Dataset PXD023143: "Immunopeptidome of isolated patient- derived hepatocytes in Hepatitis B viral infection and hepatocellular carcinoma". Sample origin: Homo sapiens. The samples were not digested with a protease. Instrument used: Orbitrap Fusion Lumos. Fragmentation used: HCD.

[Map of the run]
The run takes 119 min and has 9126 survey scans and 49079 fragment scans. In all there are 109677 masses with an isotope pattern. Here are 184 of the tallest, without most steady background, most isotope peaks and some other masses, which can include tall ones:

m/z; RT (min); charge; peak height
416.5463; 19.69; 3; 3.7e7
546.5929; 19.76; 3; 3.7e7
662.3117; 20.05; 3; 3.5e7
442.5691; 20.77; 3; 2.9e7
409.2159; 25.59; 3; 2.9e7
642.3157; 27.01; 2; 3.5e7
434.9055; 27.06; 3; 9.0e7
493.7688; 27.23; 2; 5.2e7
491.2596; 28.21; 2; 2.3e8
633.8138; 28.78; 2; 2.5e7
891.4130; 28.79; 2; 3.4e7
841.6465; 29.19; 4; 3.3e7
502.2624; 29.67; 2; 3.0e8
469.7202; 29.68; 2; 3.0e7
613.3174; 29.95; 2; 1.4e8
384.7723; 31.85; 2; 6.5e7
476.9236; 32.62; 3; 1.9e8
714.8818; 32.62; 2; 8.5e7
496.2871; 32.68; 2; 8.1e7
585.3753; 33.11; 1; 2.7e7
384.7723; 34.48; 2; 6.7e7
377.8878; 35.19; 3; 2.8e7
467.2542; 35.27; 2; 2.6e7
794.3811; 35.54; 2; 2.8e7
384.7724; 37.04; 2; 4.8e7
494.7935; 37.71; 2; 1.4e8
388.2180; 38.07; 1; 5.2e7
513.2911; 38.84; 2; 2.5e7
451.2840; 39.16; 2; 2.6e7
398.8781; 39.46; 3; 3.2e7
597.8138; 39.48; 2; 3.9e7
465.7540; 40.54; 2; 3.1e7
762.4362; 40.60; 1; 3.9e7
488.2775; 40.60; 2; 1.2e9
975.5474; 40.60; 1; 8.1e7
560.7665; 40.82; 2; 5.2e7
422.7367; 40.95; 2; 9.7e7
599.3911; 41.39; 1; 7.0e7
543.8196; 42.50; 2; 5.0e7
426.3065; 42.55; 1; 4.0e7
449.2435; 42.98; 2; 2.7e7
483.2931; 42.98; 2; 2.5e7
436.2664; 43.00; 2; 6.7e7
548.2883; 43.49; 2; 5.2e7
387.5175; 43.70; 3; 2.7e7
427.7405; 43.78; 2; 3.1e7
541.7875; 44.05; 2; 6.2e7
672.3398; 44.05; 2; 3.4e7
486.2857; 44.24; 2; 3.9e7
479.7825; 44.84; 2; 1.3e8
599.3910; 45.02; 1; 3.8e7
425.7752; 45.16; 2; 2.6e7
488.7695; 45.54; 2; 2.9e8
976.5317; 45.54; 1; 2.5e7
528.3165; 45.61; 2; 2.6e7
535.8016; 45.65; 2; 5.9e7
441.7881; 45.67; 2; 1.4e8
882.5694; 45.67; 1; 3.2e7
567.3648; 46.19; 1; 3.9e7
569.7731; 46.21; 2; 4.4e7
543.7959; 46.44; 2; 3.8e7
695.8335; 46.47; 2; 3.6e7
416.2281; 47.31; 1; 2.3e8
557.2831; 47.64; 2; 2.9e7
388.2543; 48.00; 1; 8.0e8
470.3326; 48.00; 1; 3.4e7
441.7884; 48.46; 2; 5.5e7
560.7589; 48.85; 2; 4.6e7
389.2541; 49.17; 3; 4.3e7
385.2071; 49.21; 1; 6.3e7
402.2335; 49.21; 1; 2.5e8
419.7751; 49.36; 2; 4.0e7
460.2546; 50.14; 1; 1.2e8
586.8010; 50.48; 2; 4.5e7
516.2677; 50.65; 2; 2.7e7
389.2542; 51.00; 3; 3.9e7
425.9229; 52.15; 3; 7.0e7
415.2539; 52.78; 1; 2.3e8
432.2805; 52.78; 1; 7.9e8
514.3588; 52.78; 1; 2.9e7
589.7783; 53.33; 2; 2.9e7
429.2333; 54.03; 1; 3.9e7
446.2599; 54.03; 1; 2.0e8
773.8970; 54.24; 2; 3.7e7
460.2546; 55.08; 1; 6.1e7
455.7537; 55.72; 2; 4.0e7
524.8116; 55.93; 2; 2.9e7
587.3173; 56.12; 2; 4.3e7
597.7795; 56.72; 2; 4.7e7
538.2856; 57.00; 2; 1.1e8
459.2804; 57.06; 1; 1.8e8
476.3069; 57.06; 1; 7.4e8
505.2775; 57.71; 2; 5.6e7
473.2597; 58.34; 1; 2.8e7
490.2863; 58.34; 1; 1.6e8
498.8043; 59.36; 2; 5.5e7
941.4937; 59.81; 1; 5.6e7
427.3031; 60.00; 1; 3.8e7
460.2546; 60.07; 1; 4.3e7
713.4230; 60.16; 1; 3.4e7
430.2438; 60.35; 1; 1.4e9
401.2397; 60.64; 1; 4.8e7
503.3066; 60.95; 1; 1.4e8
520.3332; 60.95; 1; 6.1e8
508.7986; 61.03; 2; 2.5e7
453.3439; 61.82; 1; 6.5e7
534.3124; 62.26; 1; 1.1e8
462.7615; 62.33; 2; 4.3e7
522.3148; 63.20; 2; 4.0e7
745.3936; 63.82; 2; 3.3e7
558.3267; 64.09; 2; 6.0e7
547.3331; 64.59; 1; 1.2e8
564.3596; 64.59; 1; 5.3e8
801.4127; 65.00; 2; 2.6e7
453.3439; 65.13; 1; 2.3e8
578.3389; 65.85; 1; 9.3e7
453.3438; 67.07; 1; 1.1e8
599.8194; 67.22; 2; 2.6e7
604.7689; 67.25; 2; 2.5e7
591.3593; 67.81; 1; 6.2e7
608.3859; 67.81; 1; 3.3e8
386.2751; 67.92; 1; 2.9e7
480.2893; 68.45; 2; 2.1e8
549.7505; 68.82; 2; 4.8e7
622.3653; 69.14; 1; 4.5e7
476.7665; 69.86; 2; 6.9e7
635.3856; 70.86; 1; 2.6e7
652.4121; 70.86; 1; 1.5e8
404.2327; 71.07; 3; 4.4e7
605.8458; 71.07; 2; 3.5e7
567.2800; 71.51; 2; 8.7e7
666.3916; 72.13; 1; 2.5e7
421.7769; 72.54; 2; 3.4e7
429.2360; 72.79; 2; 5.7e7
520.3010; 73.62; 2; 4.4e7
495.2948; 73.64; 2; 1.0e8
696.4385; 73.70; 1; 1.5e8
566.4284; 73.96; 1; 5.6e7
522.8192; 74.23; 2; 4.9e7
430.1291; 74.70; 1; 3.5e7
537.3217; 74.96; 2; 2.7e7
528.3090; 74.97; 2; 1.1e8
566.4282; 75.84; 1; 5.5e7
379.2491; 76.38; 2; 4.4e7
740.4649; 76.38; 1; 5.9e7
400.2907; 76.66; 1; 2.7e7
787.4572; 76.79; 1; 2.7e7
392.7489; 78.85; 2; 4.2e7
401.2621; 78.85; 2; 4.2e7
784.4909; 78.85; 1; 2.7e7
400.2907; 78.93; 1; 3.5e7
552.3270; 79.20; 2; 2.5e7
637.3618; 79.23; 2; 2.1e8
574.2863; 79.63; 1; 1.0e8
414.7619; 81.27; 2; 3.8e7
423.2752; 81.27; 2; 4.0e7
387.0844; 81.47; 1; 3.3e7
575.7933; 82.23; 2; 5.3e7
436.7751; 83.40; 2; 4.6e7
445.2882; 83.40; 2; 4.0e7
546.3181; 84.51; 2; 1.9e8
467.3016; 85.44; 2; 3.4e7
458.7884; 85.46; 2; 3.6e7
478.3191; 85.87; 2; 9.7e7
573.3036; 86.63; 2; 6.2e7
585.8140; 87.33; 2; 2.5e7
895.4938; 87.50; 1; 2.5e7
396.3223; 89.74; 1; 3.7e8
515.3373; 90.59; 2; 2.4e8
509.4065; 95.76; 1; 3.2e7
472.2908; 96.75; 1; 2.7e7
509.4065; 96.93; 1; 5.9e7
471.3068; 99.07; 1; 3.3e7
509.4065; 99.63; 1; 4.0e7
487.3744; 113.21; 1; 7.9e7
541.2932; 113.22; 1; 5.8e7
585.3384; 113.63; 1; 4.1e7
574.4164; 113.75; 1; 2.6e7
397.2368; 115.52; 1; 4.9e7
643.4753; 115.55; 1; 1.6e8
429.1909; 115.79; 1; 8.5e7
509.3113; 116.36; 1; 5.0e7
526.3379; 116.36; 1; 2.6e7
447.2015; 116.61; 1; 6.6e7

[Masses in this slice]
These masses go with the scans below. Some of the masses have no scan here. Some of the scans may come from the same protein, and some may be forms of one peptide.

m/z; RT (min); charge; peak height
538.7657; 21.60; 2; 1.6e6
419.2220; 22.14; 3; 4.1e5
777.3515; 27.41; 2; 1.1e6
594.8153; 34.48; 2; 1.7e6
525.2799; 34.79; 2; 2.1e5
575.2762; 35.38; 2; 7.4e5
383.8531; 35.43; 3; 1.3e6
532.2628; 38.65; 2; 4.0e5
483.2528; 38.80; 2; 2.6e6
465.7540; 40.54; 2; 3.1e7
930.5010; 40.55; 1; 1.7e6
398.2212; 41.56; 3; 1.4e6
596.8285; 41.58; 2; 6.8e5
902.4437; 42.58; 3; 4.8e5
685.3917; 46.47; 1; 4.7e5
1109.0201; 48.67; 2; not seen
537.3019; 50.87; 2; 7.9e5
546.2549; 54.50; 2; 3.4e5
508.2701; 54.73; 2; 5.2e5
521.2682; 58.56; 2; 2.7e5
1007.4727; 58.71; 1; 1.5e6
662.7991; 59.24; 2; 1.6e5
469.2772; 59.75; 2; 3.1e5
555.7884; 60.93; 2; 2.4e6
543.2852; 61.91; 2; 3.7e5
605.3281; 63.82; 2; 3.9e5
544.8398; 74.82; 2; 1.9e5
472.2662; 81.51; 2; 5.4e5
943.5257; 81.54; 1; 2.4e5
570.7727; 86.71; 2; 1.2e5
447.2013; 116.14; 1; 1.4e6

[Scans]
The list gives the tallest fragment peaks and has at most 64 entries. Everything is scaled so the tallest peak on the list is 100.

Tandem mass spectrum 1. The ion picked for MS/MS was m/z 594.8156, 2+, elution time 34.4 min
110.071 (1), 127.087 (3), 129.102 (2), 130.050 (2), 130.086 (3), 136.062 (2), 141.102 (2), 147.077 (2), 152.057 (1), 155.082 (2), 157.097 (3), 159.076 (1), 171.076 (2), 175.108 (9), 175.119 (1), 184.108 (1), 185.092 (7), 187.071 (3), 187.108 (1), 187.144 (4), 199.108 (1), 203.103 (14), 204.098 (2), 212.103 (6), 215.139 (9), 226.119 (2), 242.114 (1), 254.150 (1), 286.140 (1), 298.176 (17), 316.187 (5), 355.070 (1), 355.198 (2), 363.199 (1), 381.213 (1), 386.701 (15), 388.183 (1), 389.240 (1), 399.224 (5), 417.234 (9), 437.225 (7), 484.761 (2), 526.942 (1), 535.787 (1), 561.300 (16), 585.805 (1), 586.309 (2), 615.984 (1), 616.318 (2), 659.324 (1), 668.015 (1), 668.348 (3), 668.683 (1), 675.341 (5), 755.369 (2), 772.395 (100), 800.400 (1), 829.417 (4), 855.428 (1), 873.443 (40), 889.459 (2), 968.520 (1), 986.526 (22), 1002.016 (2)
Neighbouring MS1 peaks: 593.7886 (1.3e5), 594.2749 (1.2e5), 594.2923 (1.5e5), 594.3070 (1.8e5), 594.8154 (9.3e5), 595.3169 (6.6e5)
Top candidate: TTITPNPTSTR (99%)
Interpreted peaks:
772.395	y7
873.443	y8
986.526	y9
298.176	b3-H2O
561.300	y5
386.701	y7++
203.103	b2
215.139	internal TI
417.234	b4
175.108	a2
185.092	b2-H2O
437.225	y8++
212.103	internal PN
316.187	b3
399.224	b4-H2O
675.341	y6
187.144	internal TI-CO
484.761	y9-H2O++
755.369	y7-NH3
586.309	precursor-H2O++ isotope
286.140	internal PTS
585.805	precursor-H2O++
389.240	a4
175.119	y1
199.108	internal TP
363.199	y3
968.520	y9-H2O
184.108	internal PN-CO
855.428	y8-H2O

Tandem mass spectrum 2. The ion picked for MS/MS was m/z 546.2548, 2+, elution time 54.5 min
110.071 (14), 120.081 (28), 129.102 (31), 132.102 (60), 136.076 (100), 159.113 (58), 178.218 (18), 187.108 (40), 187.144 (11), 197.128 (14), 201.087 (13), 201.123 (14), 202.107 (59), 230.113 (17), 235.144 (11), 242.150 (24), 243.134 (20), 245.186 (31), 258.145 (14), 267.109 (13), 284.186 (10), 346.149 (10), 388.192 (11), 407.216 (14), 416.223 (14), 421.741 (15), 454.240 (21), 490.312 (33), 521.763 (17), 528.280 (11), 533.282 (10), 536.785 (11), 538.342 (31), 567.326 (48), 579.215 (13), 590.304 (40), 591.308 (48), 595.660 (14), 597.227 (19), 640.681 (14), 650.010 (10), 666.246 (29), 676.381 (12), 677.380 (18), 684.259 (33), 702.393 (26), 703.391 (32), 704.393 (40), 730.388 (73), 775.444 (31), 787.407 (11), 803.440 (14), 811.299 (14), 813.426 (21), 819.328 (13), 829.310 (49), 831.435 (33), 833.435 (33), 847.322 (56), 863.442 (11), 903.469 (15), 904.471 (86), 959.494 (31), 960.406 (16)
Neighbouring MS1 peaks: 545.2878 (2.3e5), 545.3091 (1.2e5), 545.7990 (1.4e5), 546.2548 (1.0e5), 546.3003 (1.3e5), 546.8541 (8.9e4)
Top candidate: EHNSESYLL (99%)
Interpreted peaks:
136.076	imm. Y
132.102	y1
847.322	b7
829.310	b7-H2O
684.259	b6
245.186	y2
666.246	b6-H2O
597.227	b5
960.406	b8
110.071	imm. H
267.109	b2
819.328	a7
579.215	b5-H2O

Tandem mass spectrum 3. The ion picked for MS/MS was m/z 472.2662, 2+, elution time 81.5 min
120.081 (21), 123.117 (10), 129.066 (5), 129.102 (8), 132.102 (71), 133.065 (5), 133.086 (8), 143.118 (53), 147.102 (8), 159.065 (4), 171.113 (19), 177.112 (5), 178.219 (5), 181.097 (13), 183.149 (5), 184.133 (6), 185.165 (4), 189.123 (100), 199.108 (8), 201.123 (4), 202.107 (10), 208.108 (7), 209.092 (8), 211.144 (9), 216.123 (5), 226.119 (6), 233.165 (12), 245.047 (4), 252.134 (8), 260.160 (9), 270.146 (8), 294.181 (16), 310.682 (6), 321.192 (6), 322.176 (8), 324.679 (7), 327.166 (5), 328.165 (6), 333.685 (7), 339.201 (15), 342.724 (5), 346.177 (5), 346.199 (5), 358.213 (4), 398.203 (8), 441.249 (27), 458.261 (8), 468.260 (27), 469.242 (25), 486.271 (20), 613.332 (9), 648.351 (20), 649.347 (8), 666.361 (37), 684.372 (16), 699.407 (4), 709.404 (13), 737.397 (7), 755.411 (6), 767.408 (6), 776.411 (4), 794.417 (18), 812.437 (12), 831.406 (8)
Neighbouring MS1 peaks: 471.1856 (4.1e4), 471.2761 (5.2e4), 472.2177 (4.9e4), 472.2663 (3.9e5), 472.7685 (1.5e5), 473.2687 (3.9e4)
Top candidate: QPLFPTAGL (99%)
Interpreted peaks:
189.123	y2
132.102	y1
666.361	b6-H2O
468.260	b4-H2O
469.242	b4-NH3
120.081	imm. F
486.271	b4
171.113	y2-H2O
794.417	b8-H2O
684.372	b6
339.201	b3
181.097	internal PT-H2O
812.437	b8
260.160	y3
211.144	internal PL
252.134	internal PTA-H2O
270.146	internal PTA
199.108	internal PT
322.176	b3-NH3
458.261	y5
209.092	b2-NH3
208.108	b2-H2O
737.397	b7-H2O
755.411	b7
226.119	b2
321.192	b3-H2O
328.165	internal FPT-H2O
327.166	internal PTAG
129.066	internal AG
183.149	internal PL-CO
346.177	internal FPT
358.213	internal PLF

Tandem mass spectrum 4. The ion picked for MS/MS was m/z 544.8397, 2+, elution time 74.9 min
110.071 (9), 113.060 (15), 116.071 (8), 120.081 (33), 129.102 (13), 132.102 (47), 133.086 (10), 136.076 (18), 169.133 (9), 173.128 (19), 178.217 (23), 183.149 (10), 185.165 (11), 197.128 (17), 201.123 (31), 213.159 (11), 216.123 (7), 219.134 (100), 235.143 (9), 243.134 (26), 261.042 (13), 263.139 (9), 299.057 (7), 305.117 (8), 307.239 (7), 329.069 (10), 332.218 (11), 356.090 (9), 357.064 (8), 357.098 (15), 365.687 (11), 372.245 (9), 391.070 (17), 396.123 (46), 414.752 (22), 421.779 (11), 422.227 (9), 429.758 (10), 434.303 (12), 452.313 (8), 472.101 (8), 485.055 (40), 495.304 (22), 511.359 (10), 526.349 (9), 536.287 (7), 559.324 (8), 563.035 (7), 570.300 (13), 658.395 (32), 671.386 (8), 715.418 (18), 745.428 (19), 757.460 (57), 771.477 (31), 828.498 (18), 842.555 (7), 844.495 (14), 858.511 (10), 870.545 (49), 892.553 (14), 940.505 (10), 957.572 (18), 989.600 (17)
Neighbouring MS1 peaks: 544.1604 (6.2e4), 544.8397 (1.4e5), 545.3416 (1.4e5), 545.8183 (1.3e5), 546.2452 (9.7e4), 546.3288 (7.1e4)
Top candidate: VPYKGIVISL (99%)
Interpreted peaks:
219.134	y2
757.460	b7
870.545	b8
132.102	y1
658.395	b6
201.123	y2-H2O
495.304	y9++
136.076	imm. Y
957.572	b9
197.128	b2
989.600	y9
892.553	y8
332.218	y3
169.133	a2
559.324	internal PYKGI
842.555	a8

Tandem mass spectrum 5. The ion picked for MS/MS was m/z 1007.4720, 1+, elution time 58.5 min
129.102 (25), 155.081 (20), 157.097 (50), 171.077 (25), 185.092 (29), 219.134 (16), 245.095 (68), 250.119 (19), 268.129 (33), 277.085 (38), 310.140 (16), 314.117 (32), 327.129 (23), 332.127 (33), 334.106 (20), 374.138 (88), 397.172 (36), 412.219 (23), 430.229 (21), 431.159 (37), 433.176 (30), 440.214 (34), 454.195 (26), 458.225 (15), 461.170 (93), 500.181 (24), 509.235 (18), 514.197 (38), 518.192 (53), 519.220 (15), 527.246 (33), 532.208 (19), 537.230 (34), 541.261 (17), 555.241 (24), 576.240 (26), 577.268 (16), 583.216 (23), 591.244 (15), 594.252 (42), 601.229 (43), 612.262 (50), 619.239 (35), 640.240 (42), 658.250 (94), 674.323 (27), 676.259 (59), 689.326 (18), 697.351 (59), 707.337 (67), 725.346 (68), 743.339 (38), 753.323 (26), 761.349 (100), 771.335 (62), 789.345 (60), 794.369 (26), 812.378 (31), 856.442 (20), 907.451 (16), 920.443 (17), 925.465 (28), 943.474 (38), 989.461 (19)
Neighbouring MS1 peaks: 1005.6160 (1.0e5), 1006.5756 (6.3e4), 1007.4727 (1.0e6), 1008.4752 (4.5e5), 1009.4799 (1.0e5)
Top candidate: SPM(ox)EGTGISL (99%)
Interpreted peaks:
761.349	a8
658.250	b7-H2O
461.170	b4
374.138	internal PM(ox)E
725.346	b8-CH4SO
771.335	b8-H2O
789.345	b8
676.259	b7
518.192	b5
157.097	a2
612.262	b7-CH4SO
601.229	b6-H2O
943.474	precursor-CH4SO
431.159	internal PM(ox)EG
397.172	b4-CH4SO
619.239	b6
332.127	b3
268.129	b3-CH4SO
812.378	b9-CH4SO
433.176	a4
185.092	b2
454.195	b5-CH4SO
555.241	b6-CH4SO
500.181	b5-H2O
334.106	internal M(ox)EG
856.442	y9-CH4SO
989.461	precursor-H2O
532.208	internal PM(ox)EGT
920.443	y9
219.134	y2
591.244	a6

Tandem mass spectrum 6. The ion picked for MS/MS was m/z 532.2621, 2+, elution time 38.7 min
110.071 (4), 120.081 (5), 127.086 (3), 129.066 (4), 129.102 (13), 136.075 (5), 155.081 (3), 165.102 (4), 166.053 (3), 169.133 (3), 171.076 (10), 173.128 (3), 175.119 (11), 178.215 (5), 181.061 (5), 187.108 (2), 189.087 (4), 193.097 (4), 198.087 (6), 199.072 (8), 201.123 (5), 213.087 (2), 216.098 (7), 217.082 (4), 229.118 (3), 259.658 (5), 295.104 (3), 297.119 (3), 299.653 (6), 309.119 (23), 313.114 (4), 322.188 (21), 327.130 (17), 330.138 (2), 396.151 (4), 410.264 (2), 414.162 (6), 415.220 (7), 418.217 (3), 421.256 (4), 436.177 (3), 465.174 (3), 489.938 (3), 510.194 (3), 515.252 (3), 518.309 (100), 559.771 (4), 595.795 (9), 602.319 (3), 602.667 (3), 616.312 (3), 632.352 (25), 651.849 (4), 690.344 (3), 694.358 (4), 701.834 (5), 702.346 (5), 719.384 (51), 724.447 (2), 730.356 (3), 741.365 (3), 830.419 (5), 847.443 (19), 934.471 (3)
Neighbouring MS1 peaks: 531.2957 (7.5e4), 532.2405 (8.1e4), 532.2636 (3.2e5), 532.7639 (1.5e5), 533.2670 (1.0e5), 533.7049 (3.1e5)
Top candidate: ESQSNPVFR (99%)
Interpreted peaks:
518.309	y4
719.384	y6
632.352	y5
322.188	y2
847.443	y7
327.130	b3-H2O
175.119	y1
199.072	b2-H2O
415.220	y7-H2O++
216.098	internal SQ
414.162	b4-H2O
198.087	internal SQ-H2O
830.419	y7-NH3
259.658	y4++
120.081	imm. F
189.087	a2
217.082	b2
421.256	y3
934.471	y8

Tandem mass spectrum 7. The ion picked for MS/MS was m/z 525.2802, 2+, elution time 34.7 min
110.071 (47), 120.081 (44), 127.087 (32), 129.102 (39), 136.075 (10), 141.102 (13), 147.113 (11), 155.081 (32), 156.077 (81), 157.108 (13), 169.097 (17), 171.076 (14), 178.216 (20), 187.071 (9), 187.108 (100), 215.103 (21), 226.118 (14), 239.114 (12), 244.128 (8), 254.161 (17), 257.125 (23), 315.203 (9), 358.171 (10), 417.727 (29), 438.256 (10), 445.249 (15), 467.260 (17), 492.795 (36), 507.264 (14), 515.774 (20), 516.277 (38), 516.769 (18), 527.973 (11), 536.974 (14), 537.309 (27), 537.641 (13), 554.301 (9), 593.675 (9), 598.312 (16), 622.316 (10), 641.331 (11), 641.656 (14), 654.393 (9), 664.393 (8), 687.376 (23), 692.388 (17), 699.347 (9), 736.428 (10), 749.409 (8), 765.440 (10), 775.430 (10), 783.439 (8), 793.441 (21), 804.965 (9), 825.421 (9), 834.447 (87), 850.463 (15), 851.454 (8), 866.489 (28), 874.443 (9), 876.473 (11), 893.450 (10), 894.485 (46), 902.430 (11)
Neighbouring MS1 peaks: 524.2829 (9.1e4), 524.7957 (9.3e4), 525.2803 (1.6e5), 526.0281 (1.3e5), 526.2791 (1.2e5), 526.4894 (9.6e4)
Top candidate: RPPPPFTTH (99%)
Interpreted peaks:
156.077	y1
110.071	imm. H
894.485	b8
120.081	imm. F
516.277	precursor-H2O++
866.489	a8
257.125	y2
793.441	b7
516.769	precursor-NH3++
692.388	b6
254.161	b2
239.114	y2-H2O
876.473	b8-H2O
641.331	internal PPPFTT
765.440	a7
893.450	y8
775.430	b7-H2O
358.171	y3
699.347	y6
664.393	a6

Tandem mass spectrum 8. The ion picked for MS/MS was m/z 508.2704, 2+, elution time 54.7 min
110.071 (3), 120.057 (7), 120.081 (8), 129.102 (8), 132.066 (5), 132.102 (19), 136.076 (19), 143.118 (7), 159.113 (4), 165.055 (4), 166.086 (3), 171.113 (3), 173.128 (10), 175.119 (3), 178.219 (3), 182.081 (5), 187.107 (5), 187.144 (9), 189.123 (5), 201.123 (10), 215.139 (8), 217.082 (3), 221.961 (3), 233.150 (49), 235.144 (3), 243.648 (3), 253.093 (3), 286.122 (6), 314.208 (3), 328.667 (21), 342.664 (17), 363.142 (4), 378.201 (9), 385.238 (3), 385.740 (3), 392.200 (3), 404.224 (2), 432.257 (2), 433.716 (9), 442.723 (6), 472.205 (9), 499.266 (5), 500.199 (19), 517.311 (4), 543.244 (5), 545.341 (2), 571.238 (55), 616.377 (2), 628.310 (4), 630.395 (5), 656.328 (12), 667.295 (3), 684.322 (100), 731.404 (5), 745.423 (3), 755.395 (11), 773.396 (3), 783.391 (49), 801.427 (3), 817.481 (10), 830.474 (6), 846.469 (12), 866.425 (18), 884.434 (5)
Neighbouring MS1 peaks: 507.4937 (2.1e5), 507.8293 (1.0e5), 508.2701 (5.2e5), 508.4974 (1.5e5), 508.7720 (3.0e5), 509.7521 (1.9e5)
Top candidate: (pyro)-QHNHALVTL (99%)
Interpreted peaks:
684.322	b6
571.238	b5
783.391	b7
233.150	y2
500.199	b4
132.102	y1
866.425	b8-H2O
342.664	b6++
656.328	a6
755.395	a7
201.123	internal VT
173.128	internal VT-CO
433.716	b8-H2O++
472.205	a4
215.139	y2-H2O
442.723	b8++
286.122	b5++
543.244	a5
884.434	b8
499.266	precursor-H2O++
363.142	b3
392.200	b7++
110.071	imm. H
667.295	b6-NH3
314.208	y3-H2O

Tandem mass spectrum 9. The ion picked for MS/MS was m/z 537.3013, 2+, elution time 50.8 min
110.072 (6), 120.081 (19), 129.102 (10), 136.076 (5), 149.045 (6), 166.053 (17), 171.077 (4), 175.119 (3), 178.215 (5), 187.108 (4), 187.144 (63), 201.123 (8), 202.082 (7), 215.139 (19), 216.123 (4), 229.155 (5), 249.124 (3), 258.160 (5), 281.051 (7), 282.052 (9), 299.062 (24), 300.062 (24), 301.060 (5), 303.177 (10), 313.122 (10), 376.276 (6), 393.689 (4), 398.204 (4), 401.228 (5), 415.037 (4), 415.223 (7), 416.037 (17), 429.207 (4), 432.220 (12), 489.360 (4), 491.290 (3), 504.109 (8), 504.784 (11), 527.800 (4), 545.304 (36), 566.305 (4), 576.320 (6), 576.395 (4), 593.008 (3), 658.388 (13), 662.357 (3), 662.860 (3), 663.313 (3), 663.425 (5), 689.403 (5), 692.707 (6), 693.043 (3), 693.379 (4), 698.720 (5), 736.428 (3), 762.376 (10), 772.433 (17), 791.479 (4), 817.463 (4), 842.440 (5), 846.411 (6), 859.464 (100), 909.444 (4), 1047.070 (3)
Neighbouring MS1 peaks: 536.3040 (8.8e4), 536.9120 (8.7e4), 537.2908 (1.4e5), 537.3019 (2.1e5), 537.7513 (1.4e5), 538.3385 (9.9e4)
Top candidate: TLSNIIEQR (99%)
Interpreted peaks:
859.464	y7
187.144	a2
545.304	y4
215.139	b2
772.433	y6
658.388	y5
432.220	y3
303.177	y2
201.123	internal LS
202.082	internal SN
842.440	y7-NH3
398.204	b4-H2O
175.119	y1

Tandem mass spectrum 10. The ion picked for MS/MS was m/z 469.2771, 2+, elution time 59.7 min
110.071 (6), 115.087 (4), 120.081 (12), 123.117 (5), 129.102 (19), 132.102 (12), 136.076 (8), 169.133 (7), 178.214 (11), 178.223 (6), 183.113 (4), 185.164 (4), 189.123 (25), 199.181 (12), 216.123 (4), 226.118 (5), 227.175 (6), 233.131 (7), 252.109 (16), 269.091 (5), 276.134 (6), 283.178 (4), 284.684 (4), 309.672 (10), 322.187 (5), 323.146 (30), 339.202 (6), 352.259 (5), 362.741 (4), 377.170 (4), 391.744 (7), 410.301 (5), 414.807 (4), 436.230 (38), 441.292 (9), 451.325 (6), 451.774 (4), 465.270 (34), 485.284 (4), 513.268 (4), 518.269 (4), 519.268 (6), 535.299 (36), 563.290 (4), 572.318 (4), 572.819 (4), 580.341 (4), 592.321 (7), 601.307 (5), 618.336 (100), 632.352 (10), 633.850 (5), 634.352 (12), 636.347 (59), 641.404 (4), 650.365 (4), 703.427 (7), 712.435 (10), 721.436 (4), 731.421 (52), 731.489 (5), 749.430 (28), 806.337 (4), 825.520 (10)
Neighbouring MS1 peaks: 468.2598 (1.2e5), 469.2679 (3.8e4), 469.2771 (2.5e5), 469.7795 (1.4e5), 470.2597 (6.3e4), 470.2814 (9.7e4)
Top candidate: NHALVTLVA (99%)
Interpreted peaks:
618.336	b6-H2O
636.347	b6
731.421	b7-H2O
436.230	b4
535.299	b5
323.146	b3
749.430	b7
189.123	y2
252.109	b2
309.672	b6-H2O++
110.071	imm. H
322.187	internal HAL
518.269	b5-NH3
721.436	a7

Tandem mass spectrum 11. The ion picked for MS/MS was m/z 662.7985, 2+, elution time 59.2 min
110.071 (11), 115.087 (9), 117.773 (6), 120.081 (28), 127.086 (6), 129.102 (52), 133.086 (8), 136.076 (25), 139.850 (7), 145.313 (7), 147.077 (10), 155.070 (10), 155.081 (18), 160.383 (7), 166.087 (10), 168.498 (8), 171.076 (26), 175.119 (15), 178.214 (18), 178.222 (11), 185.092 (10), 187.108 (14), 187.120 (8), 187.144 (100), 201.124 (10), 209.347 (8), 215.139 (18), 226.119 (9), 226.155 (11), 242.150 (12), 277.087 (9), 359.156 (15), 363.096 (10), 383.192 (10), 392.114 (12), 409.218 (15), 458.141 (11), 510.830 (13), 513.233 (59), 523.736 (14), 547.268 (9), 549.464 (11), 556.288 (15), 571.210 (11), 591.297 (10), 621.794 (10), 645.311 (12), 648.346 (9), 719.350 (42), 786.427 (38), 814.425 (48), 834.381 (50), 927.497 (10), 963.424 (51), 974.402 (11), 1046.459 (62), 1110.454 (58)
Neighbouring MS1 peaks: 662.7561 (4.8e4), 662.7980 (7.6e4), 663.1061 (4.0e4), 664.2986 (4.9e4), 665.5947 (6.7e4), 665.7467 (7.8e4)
Top candidate: TIM(ox)EDYFAYR (99%)
Interpreted peaks:
187.144	a2
1046.459	y8-CH4SO
1110.454	y8
963.424	y7
834.381	y6
719.350	y5
120.081	imm. F
136.076	imm. Y
215.139	b2
175.119	y1
409.218	y3
556.288	y4
392.114	internal M(ox)ED

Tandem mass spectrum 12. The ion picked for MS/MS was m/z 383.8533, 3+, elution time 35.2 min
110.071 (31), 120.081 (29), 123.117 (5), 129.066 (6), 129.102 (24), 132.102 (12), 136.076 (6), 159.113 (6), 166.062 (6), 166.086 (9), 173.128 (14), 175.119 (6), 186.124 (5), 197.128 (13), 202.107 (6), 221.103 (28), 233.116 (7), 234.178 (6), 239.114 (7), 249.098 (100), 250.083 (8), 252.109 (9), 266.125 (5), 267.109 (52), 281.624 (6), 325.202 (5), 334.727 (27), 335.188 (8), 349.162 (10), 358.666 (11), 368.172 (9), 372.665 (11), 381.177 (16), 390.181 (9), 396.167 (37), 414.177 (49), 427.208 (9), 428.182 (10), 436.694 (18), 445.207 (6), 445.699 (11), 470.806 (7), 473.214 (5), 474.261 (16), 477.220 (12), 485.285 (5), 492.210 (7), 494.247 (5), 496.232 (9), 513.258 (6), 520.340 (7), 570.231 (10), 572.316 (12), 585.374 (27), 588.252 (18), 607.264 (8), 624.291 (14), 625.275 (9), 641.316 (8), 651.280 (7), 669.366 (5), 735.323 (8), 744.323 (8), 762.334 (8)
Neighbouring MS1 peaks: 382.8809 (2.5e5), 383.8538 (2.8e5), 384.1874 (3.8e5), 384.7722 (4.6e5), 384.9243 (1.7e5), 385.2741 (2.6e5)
Top candidate: EHFPNHQQL (95%)
Interpreted peaks:
249.098	b2-H2O
267.109	b2
414.177	b3
396.167	b3-H2O
110.071	imm. H
120.081	imm. F
436.694	b7-H2O++
132.102	y1
477.220	internal PNHQ
445.699	b7++
372.665	b6-H2O++
349.162	internal PNH
625.275	b5
252.109	internal NH
496.232	internal HFPN
744.323	b6-H2O
607.264	b5-H2O
762.334	b6
239.114	a2
266.125	internal HQ

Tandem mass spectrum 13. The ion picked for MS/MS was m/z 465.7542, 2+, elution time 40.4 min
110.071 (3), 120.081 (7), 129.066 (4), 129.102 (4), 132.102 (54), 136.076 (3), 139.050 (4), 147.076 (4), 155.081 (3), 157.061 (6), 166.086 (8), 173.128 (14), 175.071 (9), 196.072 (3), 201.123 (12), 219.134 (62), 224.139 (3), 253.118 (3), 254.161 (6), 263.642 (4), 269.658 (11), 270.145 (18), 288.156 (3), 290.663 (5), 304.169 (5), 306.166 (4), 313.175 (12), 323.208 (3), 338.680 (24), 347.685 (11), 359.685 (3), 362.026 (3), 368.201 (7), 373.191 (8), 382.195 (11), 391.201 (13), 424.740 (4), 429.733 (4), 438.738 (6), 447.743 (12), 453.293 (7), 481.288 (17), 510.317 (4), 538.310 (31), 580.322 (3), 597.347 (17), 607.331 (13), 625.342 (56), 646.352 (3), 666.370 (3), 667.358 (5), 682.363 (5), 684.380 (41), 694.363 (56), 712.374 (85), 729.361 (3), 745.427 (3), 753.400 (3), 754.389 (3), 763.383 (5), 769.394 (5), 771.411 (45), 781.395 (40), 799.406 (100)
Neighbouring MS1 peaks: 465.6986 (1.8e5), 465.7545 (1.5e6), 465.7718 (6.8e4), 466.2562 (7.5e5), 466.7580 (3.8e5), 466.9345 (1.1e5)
Top candidate: RPGGLGSSSL (99%)
Interpreted peaks:
799.406	b9
712.374	b8
219.134	y2
625.342	b7
694.363	b8-H2O
132.102	y1
771.411	a9
684.380	a8
781.395	b9-H2O
538.310	b6
481.288	b5
597.347	a7
607.331	b7-H2O
391.201	b9-H2O++
201.123	y2-H2O
313.175	b7++
269.658	b6++
347.685	b8-H2O++
175.071	internal SS
368.201	b4
453.293	a5
157.061	internal SS-H2O
254.161	b2
304.169	b7-H2O++
147.076	internal SS-CO
306.166	y3
510.317	a6
288.156	y3-H2O
155.081	internal PG

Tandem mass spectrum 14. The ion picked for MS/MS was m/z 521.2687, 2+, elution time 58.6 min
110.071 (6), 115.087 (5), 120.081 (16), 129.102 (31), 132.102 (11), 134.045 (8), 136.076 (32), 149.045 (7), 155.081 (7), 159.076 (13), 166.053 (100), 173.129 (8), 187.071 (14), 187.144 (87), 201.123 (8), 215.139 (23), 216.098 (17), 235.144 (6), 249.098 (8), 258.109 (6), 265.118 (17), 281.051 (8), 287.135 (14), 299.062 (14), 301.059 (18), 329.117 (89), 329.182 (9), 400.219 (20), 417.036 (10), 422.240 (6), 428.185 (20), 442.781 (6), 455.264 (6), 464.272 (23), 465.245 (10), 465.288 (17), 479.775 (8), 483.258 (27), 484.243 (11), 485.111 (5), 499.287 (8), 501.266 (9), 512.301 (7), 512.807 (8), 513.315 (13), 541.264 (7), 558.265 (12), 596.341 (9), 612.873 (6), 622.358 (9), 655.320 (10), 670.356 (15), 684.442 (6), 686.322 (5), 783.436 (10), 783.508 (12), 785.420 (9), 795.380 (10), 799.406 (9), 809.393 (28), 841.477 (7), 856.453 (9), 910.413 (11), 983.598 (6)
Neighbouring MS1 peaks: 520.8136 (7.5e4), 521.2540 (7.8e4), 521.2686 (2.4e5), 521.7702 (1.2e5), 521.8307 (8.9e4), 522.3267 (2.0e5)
Top candidate: TINTAIVYM(ox) (99%)
Interpreted peaks:
166.053	y1
329.117	y2
187.144	a2
136.076	imm. Y
809.393	y7-H2O
483.258	b5-H2O
215.139	b2
428.185	y3
400.219	internal INTA
265.118	y2-CH4SO
216.098	internal NT
287.135	internal NTA
484.243	b5-NH3
596.341	b6-H2O
501.266	b5
329.182	b3
541.264	y4

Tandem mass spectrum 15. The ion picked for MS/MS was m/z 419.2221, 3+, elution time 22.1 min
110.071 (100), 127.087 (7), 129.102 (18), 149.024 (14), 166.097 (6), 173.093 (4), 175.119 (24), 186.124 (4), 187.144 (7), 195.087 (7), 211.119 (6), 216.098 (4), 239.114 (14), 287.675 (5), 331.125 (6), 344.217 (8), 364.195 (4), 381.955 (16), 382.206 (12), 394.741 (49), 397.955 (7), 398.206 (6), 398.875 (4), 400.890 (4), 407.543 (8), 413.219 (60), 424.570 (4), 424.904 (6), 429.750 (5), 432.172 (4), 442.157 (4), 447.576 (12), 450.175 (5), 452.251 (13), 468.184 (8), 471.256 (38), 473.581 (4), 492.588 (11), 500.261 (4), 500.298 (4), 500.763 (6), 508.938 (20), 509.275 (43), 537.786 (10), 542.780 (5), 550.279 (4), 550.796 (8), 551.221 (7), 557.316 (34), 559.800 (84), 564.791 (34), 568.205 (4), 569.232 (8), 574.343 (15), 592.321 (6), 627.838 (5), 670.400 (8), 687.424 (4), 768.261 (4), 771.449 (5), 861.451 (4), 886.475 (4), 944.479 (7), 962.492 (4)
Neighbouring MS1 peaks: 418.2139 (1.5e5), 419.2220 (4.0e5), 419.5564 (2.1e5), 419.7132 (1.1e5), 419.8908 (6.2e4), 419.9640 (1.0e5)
Top candidate: HTNDTIGSVRR (99%)
Interpreted peaks:
110.071	imm. H
559.800	y10++
413.219	precursor-H2O+++
394.741	y7++
509.275	y9++
557.316	y5-NH3
175.119	y1
574.343	y5
239.114	b2
452.251	y8++
550.796	y10-H2O++
569.232	b5
468.184	b4
344.217	y6++
670.400	y6-NH3
551.221	b5-H2O
331.125	internal TND
500.763	y9-NH3++
211.119	a2
287.675	y5++
771.449	y7-NH3
450.175	b4-H2O
432.172	internal TNDT
886.475	y8-NH3
687.424	y6
216.098	internal TN
500.298	y4-NH3

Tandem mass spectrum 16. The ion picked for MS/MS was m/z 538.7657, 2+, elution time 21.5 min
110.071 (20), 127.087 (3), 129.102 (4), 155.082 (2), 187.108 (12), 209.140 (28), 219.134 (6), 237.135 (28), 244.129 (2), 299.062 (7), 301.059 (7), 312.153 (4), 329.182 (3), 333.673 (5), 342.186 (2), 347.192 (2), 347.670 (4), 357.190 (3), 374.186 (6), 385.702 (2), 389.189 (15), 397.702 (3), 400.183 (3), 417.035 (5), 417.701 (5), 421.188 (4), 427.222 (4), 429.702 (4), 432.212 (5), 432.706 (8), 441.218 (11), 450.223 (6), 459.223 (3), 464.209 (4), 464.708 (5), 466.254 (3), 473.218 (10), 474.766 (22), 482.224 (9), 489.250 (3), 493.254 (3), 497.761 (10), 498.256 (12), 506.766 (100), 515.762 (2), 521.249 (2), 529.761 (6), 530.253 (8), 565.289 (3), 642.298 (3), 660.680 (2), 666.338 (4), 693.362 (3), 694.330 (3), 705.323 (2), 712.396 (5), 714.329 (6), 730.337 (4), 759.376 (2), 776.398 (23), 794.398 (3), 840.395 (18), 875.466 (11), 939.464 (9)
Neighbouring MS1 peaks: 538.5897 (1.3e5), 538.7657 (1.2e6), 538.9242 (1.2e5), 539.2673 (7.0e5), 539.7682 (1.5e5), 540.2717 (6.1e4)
Top candidate: no reliable match

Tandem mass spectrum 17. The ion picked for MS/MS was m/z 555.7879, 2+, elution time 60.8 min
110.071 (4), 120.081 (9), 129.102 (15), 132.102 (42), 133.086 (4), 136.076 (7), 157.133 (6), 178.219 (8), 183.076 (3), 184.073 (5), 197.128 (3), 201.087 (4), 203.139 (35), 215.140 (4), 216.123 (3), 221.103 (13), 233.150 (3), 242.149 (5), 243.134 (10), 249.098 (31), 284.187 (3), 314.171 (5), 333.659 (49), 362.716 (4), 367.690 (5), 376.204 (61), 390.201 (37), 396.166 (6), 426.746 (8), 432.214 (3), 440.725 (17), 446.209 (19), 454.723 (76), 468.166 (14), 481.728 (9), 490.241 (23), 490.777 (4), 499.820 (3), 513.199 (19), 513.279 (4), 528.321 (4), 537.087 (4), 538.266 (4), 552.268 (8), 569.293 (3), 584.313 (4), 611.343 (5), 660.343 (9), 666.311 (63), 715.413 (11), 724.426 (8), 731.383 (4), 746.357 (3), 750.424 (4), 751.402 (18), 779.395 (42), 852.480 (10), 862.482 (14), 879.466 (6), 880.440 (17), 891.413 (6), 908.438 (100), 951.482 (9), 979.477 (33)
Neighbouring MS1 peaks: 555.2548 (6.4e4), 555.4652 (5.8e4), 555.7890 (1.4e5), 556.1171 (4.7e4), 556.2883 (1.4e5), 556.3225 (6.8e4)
Top candidate: (pyro)-QHFRNLEAL (99%)
Interpreted peaks:
908.438	b7
454.723	b7++
666.311	b5
333.659	b5++
779.395	b6
132.102	y1
390.201	b6++
203.139	y2
979.477	b8
249.098	b2
490.241	b8++
446.209	b7-NH3++
751.402	a6
880.440	a7
862.482	y7
221.103	a2
715.413	y6
243.134	internal LE
120.081	imm. F
951.482	a8
481.728	b8-NH3++
552.268	b4
396.166	b3
891.413	b7-NH3
314.171	y3-H2O
215.140	internal LE-CO
513.279	internal RNLE
201.087	internal EA
110.071	imm. H
183.076	internal EA-H2O

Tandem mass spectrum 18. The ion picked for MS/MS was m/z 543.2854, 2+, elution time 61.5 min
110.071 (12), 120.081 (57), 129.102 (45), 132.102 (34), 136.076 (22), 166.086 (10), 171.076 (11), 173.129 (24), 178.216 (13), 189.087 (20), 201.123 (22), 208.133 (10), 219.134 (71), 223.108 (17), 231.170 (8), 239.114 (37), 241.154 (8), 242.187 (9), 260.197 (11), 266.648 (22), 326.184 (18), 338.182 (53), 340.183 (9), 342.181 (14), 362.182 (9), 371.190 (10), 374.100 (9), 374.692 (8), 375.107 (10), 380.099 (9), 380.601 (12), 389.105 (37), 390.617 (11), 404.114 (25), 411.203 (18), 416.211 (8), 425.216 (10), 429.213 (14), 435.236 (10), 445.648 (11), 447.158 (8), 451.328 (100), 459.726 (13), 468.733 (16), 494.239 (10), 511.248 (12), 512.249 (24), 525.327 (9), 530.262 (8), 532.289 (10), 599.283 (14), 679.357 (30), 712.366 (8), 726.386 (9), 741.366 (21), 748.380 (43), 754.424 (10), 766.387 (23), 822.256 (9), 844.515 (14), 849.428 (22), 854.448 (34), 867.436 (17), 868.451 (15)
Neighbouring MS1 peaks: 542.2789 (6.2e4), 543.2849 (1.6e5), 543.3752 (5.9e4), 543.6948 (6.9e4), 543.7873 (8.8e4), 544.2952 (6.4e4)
Top candidate: THVPPFSTSL (99%)
Interpreted peaks:
219.134	y2
120.081	imm. F
338.182	b3
239.114	b2
132.102	y1
679.357	b6
766.387	b7
266.648	b5++
849.428	b8-H2O
201.123	y2-H2O
189.087	internal ST
867.436	b8
468.733	b9-H2O++
342.181	internal PPF
429.213	internal PPFS
110.071	imm. H
171.076	internal ST-H2O
425.216	b8-H2O++
532.289	b5
435.236	b4
340.183	b6++
374.692	b7-H2O++
530.262	internal PPFST

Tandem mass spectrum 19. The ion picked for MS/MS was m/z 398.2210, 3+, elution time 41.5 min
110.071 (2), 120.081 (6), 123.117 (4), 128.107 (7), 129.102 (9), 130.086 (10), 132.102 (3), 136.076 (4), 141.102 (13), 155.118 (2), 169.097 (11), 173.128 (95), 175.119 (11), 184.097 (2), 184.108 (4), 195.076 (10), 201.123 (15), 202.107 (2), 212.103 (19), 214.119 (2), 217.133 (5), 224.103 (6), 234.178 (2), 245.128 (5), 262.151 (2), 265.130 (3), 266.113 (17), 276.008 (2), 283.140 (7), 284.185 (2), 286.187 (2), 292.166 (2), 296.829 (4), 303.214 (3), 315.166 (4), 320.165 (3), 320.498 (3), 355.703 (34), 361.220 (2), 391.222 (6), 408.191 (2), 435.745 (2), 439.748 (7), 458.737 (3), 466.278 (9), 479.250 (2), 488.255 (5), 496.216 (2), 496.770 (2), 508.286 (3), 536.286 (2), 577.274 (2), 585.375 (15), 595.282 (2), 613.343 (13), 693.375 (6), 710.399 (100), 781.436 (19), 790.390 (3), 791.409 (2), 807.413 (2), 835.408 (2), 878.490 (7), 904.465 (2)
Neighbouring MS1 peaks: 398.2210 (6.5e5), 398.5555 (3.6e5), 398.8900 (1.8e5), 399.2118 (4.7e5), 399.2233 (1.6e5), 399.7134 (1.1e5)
Top candidate: TVNPAPFYKR (99%)
Interpreted peaks:
710.399	y5
173.128	a2
355.703	y5++
781.436	y6
212.103	internal NP
201.123	b2
613.343	y4
141.102	internal PA-CO
175.119	y1
169.097	internal PA
466.278	y3
878.490	y7
439.748	y7++
283.140	internal NPA
391.222	y6++
693.375	y5-NH3
120.081	imm. F
488.255	y8-NH3++
245.128	internal PF
217.133	internal PF-CO
136.076	imm. Y
184.108	internal NP-CO
315.166	b3
303.214	y2
408.191	internal PFY
214.119	internal VN
292.166	internal YK
286.187	y2-NH3
536.286	internal PFYK
496.770	y8++

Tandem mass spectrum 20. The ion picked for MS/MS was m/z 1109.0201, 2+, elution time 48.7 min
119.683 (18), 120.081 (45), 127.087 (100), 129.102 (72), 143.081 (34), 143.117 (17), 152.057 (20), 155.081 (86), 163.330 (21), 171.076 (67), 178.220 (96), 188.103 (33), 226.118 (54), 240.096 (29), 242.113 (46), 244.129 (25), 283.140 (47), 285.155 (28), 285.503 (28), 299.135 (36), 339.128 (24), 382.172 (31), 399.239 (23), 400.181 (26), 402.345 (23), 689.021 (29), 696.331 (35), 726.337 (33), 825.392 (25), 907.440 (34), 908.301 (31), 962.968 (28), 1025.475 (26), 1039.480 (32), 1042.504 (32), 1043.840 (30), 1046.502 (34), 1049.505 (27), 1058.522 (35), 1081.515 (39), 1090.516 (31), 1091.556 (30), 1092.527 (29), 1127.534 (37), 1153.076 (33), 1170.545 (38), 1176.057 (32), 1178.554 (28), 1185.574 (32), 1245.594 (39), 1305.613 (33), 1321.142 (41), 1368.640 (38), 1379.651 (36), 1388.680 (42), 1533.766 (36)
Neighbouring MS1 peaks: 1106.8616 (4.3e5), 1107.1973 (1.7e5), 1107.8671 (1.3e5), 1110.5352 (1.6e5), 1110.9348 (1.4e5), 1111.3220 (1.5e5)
Top candidate: unidentified

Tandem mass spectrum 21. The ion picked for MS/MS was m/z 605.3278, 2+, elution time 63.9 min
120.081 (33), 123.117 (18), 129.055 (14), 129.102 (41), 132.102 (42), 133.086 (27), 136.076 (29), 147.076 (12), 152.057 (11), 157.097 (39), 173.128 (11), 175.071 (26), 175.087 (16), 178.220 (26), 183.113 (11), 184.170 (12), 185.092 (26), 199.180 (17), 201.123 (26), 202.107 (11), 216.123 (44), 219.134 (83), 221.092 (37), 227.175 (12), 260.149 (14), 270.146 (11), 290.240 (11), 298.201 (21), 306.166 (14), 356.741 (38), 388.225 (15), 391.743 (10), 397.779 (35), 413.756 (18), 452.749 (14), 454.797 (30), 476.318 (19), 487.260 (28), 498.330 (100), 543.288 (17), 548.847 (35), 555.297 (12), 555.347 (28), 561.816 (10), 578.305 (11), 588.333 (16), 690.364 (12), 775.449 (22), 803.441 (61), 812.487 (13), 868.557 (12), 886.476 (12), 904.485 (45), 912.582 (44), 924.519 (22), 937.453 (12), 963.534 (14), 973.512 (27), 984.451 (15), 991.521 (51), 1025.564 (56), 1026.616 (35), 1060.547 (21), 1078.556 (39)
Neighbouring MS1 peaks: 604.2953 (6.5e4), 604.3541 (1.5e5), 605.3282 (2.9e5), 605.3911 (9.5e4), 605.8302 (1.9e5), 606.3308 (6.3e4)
Top candidate: SPTTRFLTSSL (99%)
Interpreted peaks:
219.134	y2
803.441	b7
1025.564	y9
991.521	b9
904.485	b8
132.102	y1
1078.556	b10
157.097	a2
120.081	imm. F
487.260	b9-H2O++
973.512	b9-H2O
201.123	y2-H2O
175.071	internal SS
185.092	b2
775.449	a7
924.519	y8
1060.547	b10-H2O
543.288	b5
306.166	y3
452.749	b8++
886.476	b8-H2O
690.364	b6
147.076	internal SS-CO
561.816	y10++

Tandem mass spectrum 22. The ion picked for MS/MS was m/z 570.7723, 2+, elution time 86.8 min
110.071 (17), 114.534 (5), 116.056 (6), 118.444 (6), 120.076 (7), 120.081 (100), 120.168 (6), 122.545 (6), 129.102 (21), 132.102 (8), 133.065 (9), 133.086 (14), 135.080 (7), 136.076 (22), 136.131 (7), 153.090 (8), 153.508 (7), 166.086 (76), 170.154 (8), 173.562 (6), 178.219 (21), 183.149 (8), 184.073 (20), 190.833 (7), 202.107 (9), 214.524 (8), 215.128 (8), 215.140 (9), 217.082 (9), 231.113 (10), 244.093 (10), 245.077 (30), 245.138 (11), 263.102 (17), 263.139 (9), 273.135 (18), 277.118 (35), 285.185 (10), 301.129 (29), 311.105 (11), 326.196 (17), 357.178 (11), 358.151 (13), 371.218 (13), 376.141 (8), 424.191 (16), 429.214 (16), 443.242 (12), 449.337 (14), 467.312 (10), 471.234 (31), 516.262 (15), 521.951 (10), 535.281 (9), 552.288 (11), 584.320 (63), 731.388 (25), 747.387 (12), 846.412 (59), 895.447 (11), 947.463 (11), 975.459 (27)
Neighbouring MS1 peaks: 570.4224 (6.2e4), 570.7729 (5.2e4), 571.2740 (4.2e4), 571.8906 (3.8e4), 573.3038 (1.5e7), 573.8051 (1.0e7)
Top candidate: HYGLLFDEF (99%)
Interpreted peaks:
120.081	imm. F
166.086	y1
584.320	b5
846.412	b7
277.118	y2-H2O
471.234	b4
245.077	internal DE
301.129	b2
975.459	b8
731.388	b6
136.076	imm. Y
273.135	a2
263.102	internal FD
110.071	imm. H
358.151	b3
443.242	a4
947.463	a8
217.082	internal DE-CO

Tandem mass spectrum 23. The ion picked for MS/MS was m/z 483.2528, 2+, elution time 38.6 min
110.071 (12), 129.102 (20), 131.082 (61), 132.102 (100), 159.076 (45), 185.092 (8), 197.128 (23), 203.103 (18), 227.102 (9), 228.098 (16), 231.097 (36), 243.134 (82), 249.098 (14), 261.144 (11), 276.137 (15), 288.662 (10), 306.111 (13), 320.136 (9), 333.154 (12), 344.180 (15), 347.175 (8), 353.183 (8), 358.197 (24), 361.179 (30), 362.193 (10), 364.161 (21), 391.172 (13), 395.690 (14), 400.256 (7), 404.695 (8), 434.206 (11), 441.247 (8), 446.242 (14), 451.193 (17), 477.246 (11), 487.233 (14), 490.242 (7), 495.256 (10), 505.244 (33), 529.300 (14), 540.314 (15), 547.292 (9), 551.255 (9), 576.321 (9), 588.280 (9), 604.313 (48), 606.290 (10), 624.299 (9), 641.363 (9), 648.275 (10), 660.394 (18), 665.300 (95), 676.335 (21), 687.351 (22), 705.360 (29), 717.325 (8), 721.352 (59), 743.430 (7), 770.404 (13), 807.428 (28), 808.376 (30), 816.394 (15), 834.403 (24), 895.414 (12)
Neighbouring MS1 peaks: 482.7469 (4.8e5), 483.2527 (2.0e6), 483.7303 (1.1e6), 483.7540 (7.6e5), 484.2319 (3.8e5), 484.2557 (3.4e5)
Top candidate: SAM(ox)KAVTEL (99%)
Interpreted peaks:
132.102	y1
243.134	y2-H2O
131.082	a2
604.313	b6
159.076	b2
231.097	internal TE
505.244	b5
705.360	b7
807.428	y7
834.403	b8
687.351	b7-H2O
203.103	internal TE-CO
660.394	y6
816.394	b8-H2O
540.314	b6-CH4SO
344.180	y3-H2O
276.137	internal M(ox)K
487.233	b5-H2O
446.242	internal M(ox)KAV
306.111	b3
770.404	b8-CH4SO
261.144	y2
434.206	b4
477.246	a5
362.193	y3
576.321	a6
641.363	b7-CH4SO
353.183	b7++
441.247	b5-CH4SO
347.175	internal AM(ox)K
743.430	y7-CH4SO
400.256	internal KAVT

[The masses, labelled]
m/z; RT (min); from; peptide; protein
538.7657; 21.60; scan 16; not assigned; -
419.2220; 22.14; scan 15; HTNDTIGSVRR; USP9X (or a close relative)
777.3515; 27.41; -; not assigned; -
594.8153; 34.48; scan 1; TTITPNPTSTR; MUC6
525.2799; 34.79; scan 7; RPPPPFTTH; MUC6
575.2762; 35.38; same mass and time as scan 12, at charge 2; EHFPNHQQL; ZYG11B
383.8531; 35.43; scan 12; EHFPNHQQL; ZYG11B
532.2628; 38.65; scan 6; ESQSNPVFR; CLCC1
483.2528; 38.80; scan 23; SAM(ox)KAVTEL; YWHAH
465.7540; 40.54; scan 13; RPGGLGSSSL; KRT7 (or a close relative)
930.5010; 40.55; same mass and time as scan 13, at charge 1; RPGGLGSSSL; KRT7 (or a close relative)
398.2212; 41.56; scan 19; TVNPAPFYKR; MUC6
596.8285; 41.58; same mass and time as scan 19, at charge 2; TVNPAPFYKR; MUC6
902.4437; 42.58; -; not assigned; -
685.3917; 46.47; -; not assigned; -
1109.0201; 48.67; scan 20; not assigned; -
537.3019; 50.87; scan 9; TLSNIIEQR; GET3
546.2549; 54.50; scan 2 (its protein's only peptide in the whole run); EHNSESYLL; KANSL1L (rests on one peptide)
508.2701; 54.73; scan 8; (pyro)-QHNHALVTL; USP9X
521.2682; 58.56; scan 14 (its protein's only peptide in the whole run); TINTAIVYM(ox); CCNT1 (or a close relative) (rests on one peptide)
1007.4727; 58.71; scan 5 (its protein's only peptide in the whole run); SPM(ox)EGTGISL; NCOA1 (rests on one peptide)
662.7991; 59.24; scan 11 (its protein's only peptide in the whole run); TIM(ox)EDYFAYR; SMARCA4 (rests on one peptide)
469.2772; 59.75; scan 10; NHALVTLVA; USP9X (or a close relative)
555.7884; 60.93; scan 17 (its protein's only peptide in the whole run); (pyro)-QHFRNLEAL; XRCC6 (rests on one peptide)
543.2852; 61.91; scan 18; THVPPFSTSL; MUC6
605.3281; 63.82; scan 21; SPTTRFLTSSL; MUC6
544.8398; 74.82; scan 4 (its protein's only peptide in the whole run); VPYKGIVISL; SLC10A1 (rests on one peptide)
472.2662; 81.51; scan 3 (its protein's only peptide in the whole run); QPLFPTAGL; STAP2 (rests on one peptide)
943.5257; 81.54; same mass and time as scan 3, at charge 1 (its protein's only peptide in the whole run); QPLFPTAGL; STAP2 (rests on one peptide)
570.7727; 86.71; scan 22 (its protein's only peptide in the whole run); HYGLLFDEF; FAM114A2 (rests on one peptide)
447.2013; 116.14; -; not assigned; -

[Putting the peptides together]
- Scans 1, 7, 18, 19 and 21: 5 peptides of Mucin-6 (MUC6, Q6W4X9). These scans cover residues 608-617, 1445-1454, 1543-1553, 1568-1576 and 2313-2323 of its 2439 residues.
- Scans 8, 10 and 15: 3 peptides of Ubiquitin carboxyl-terminal hydrolase 9X (USP9X, Q93008). These scans cover residues 607-617 and 907-917 of its 2554 residues. 2 of the peptides could also come from a close relative.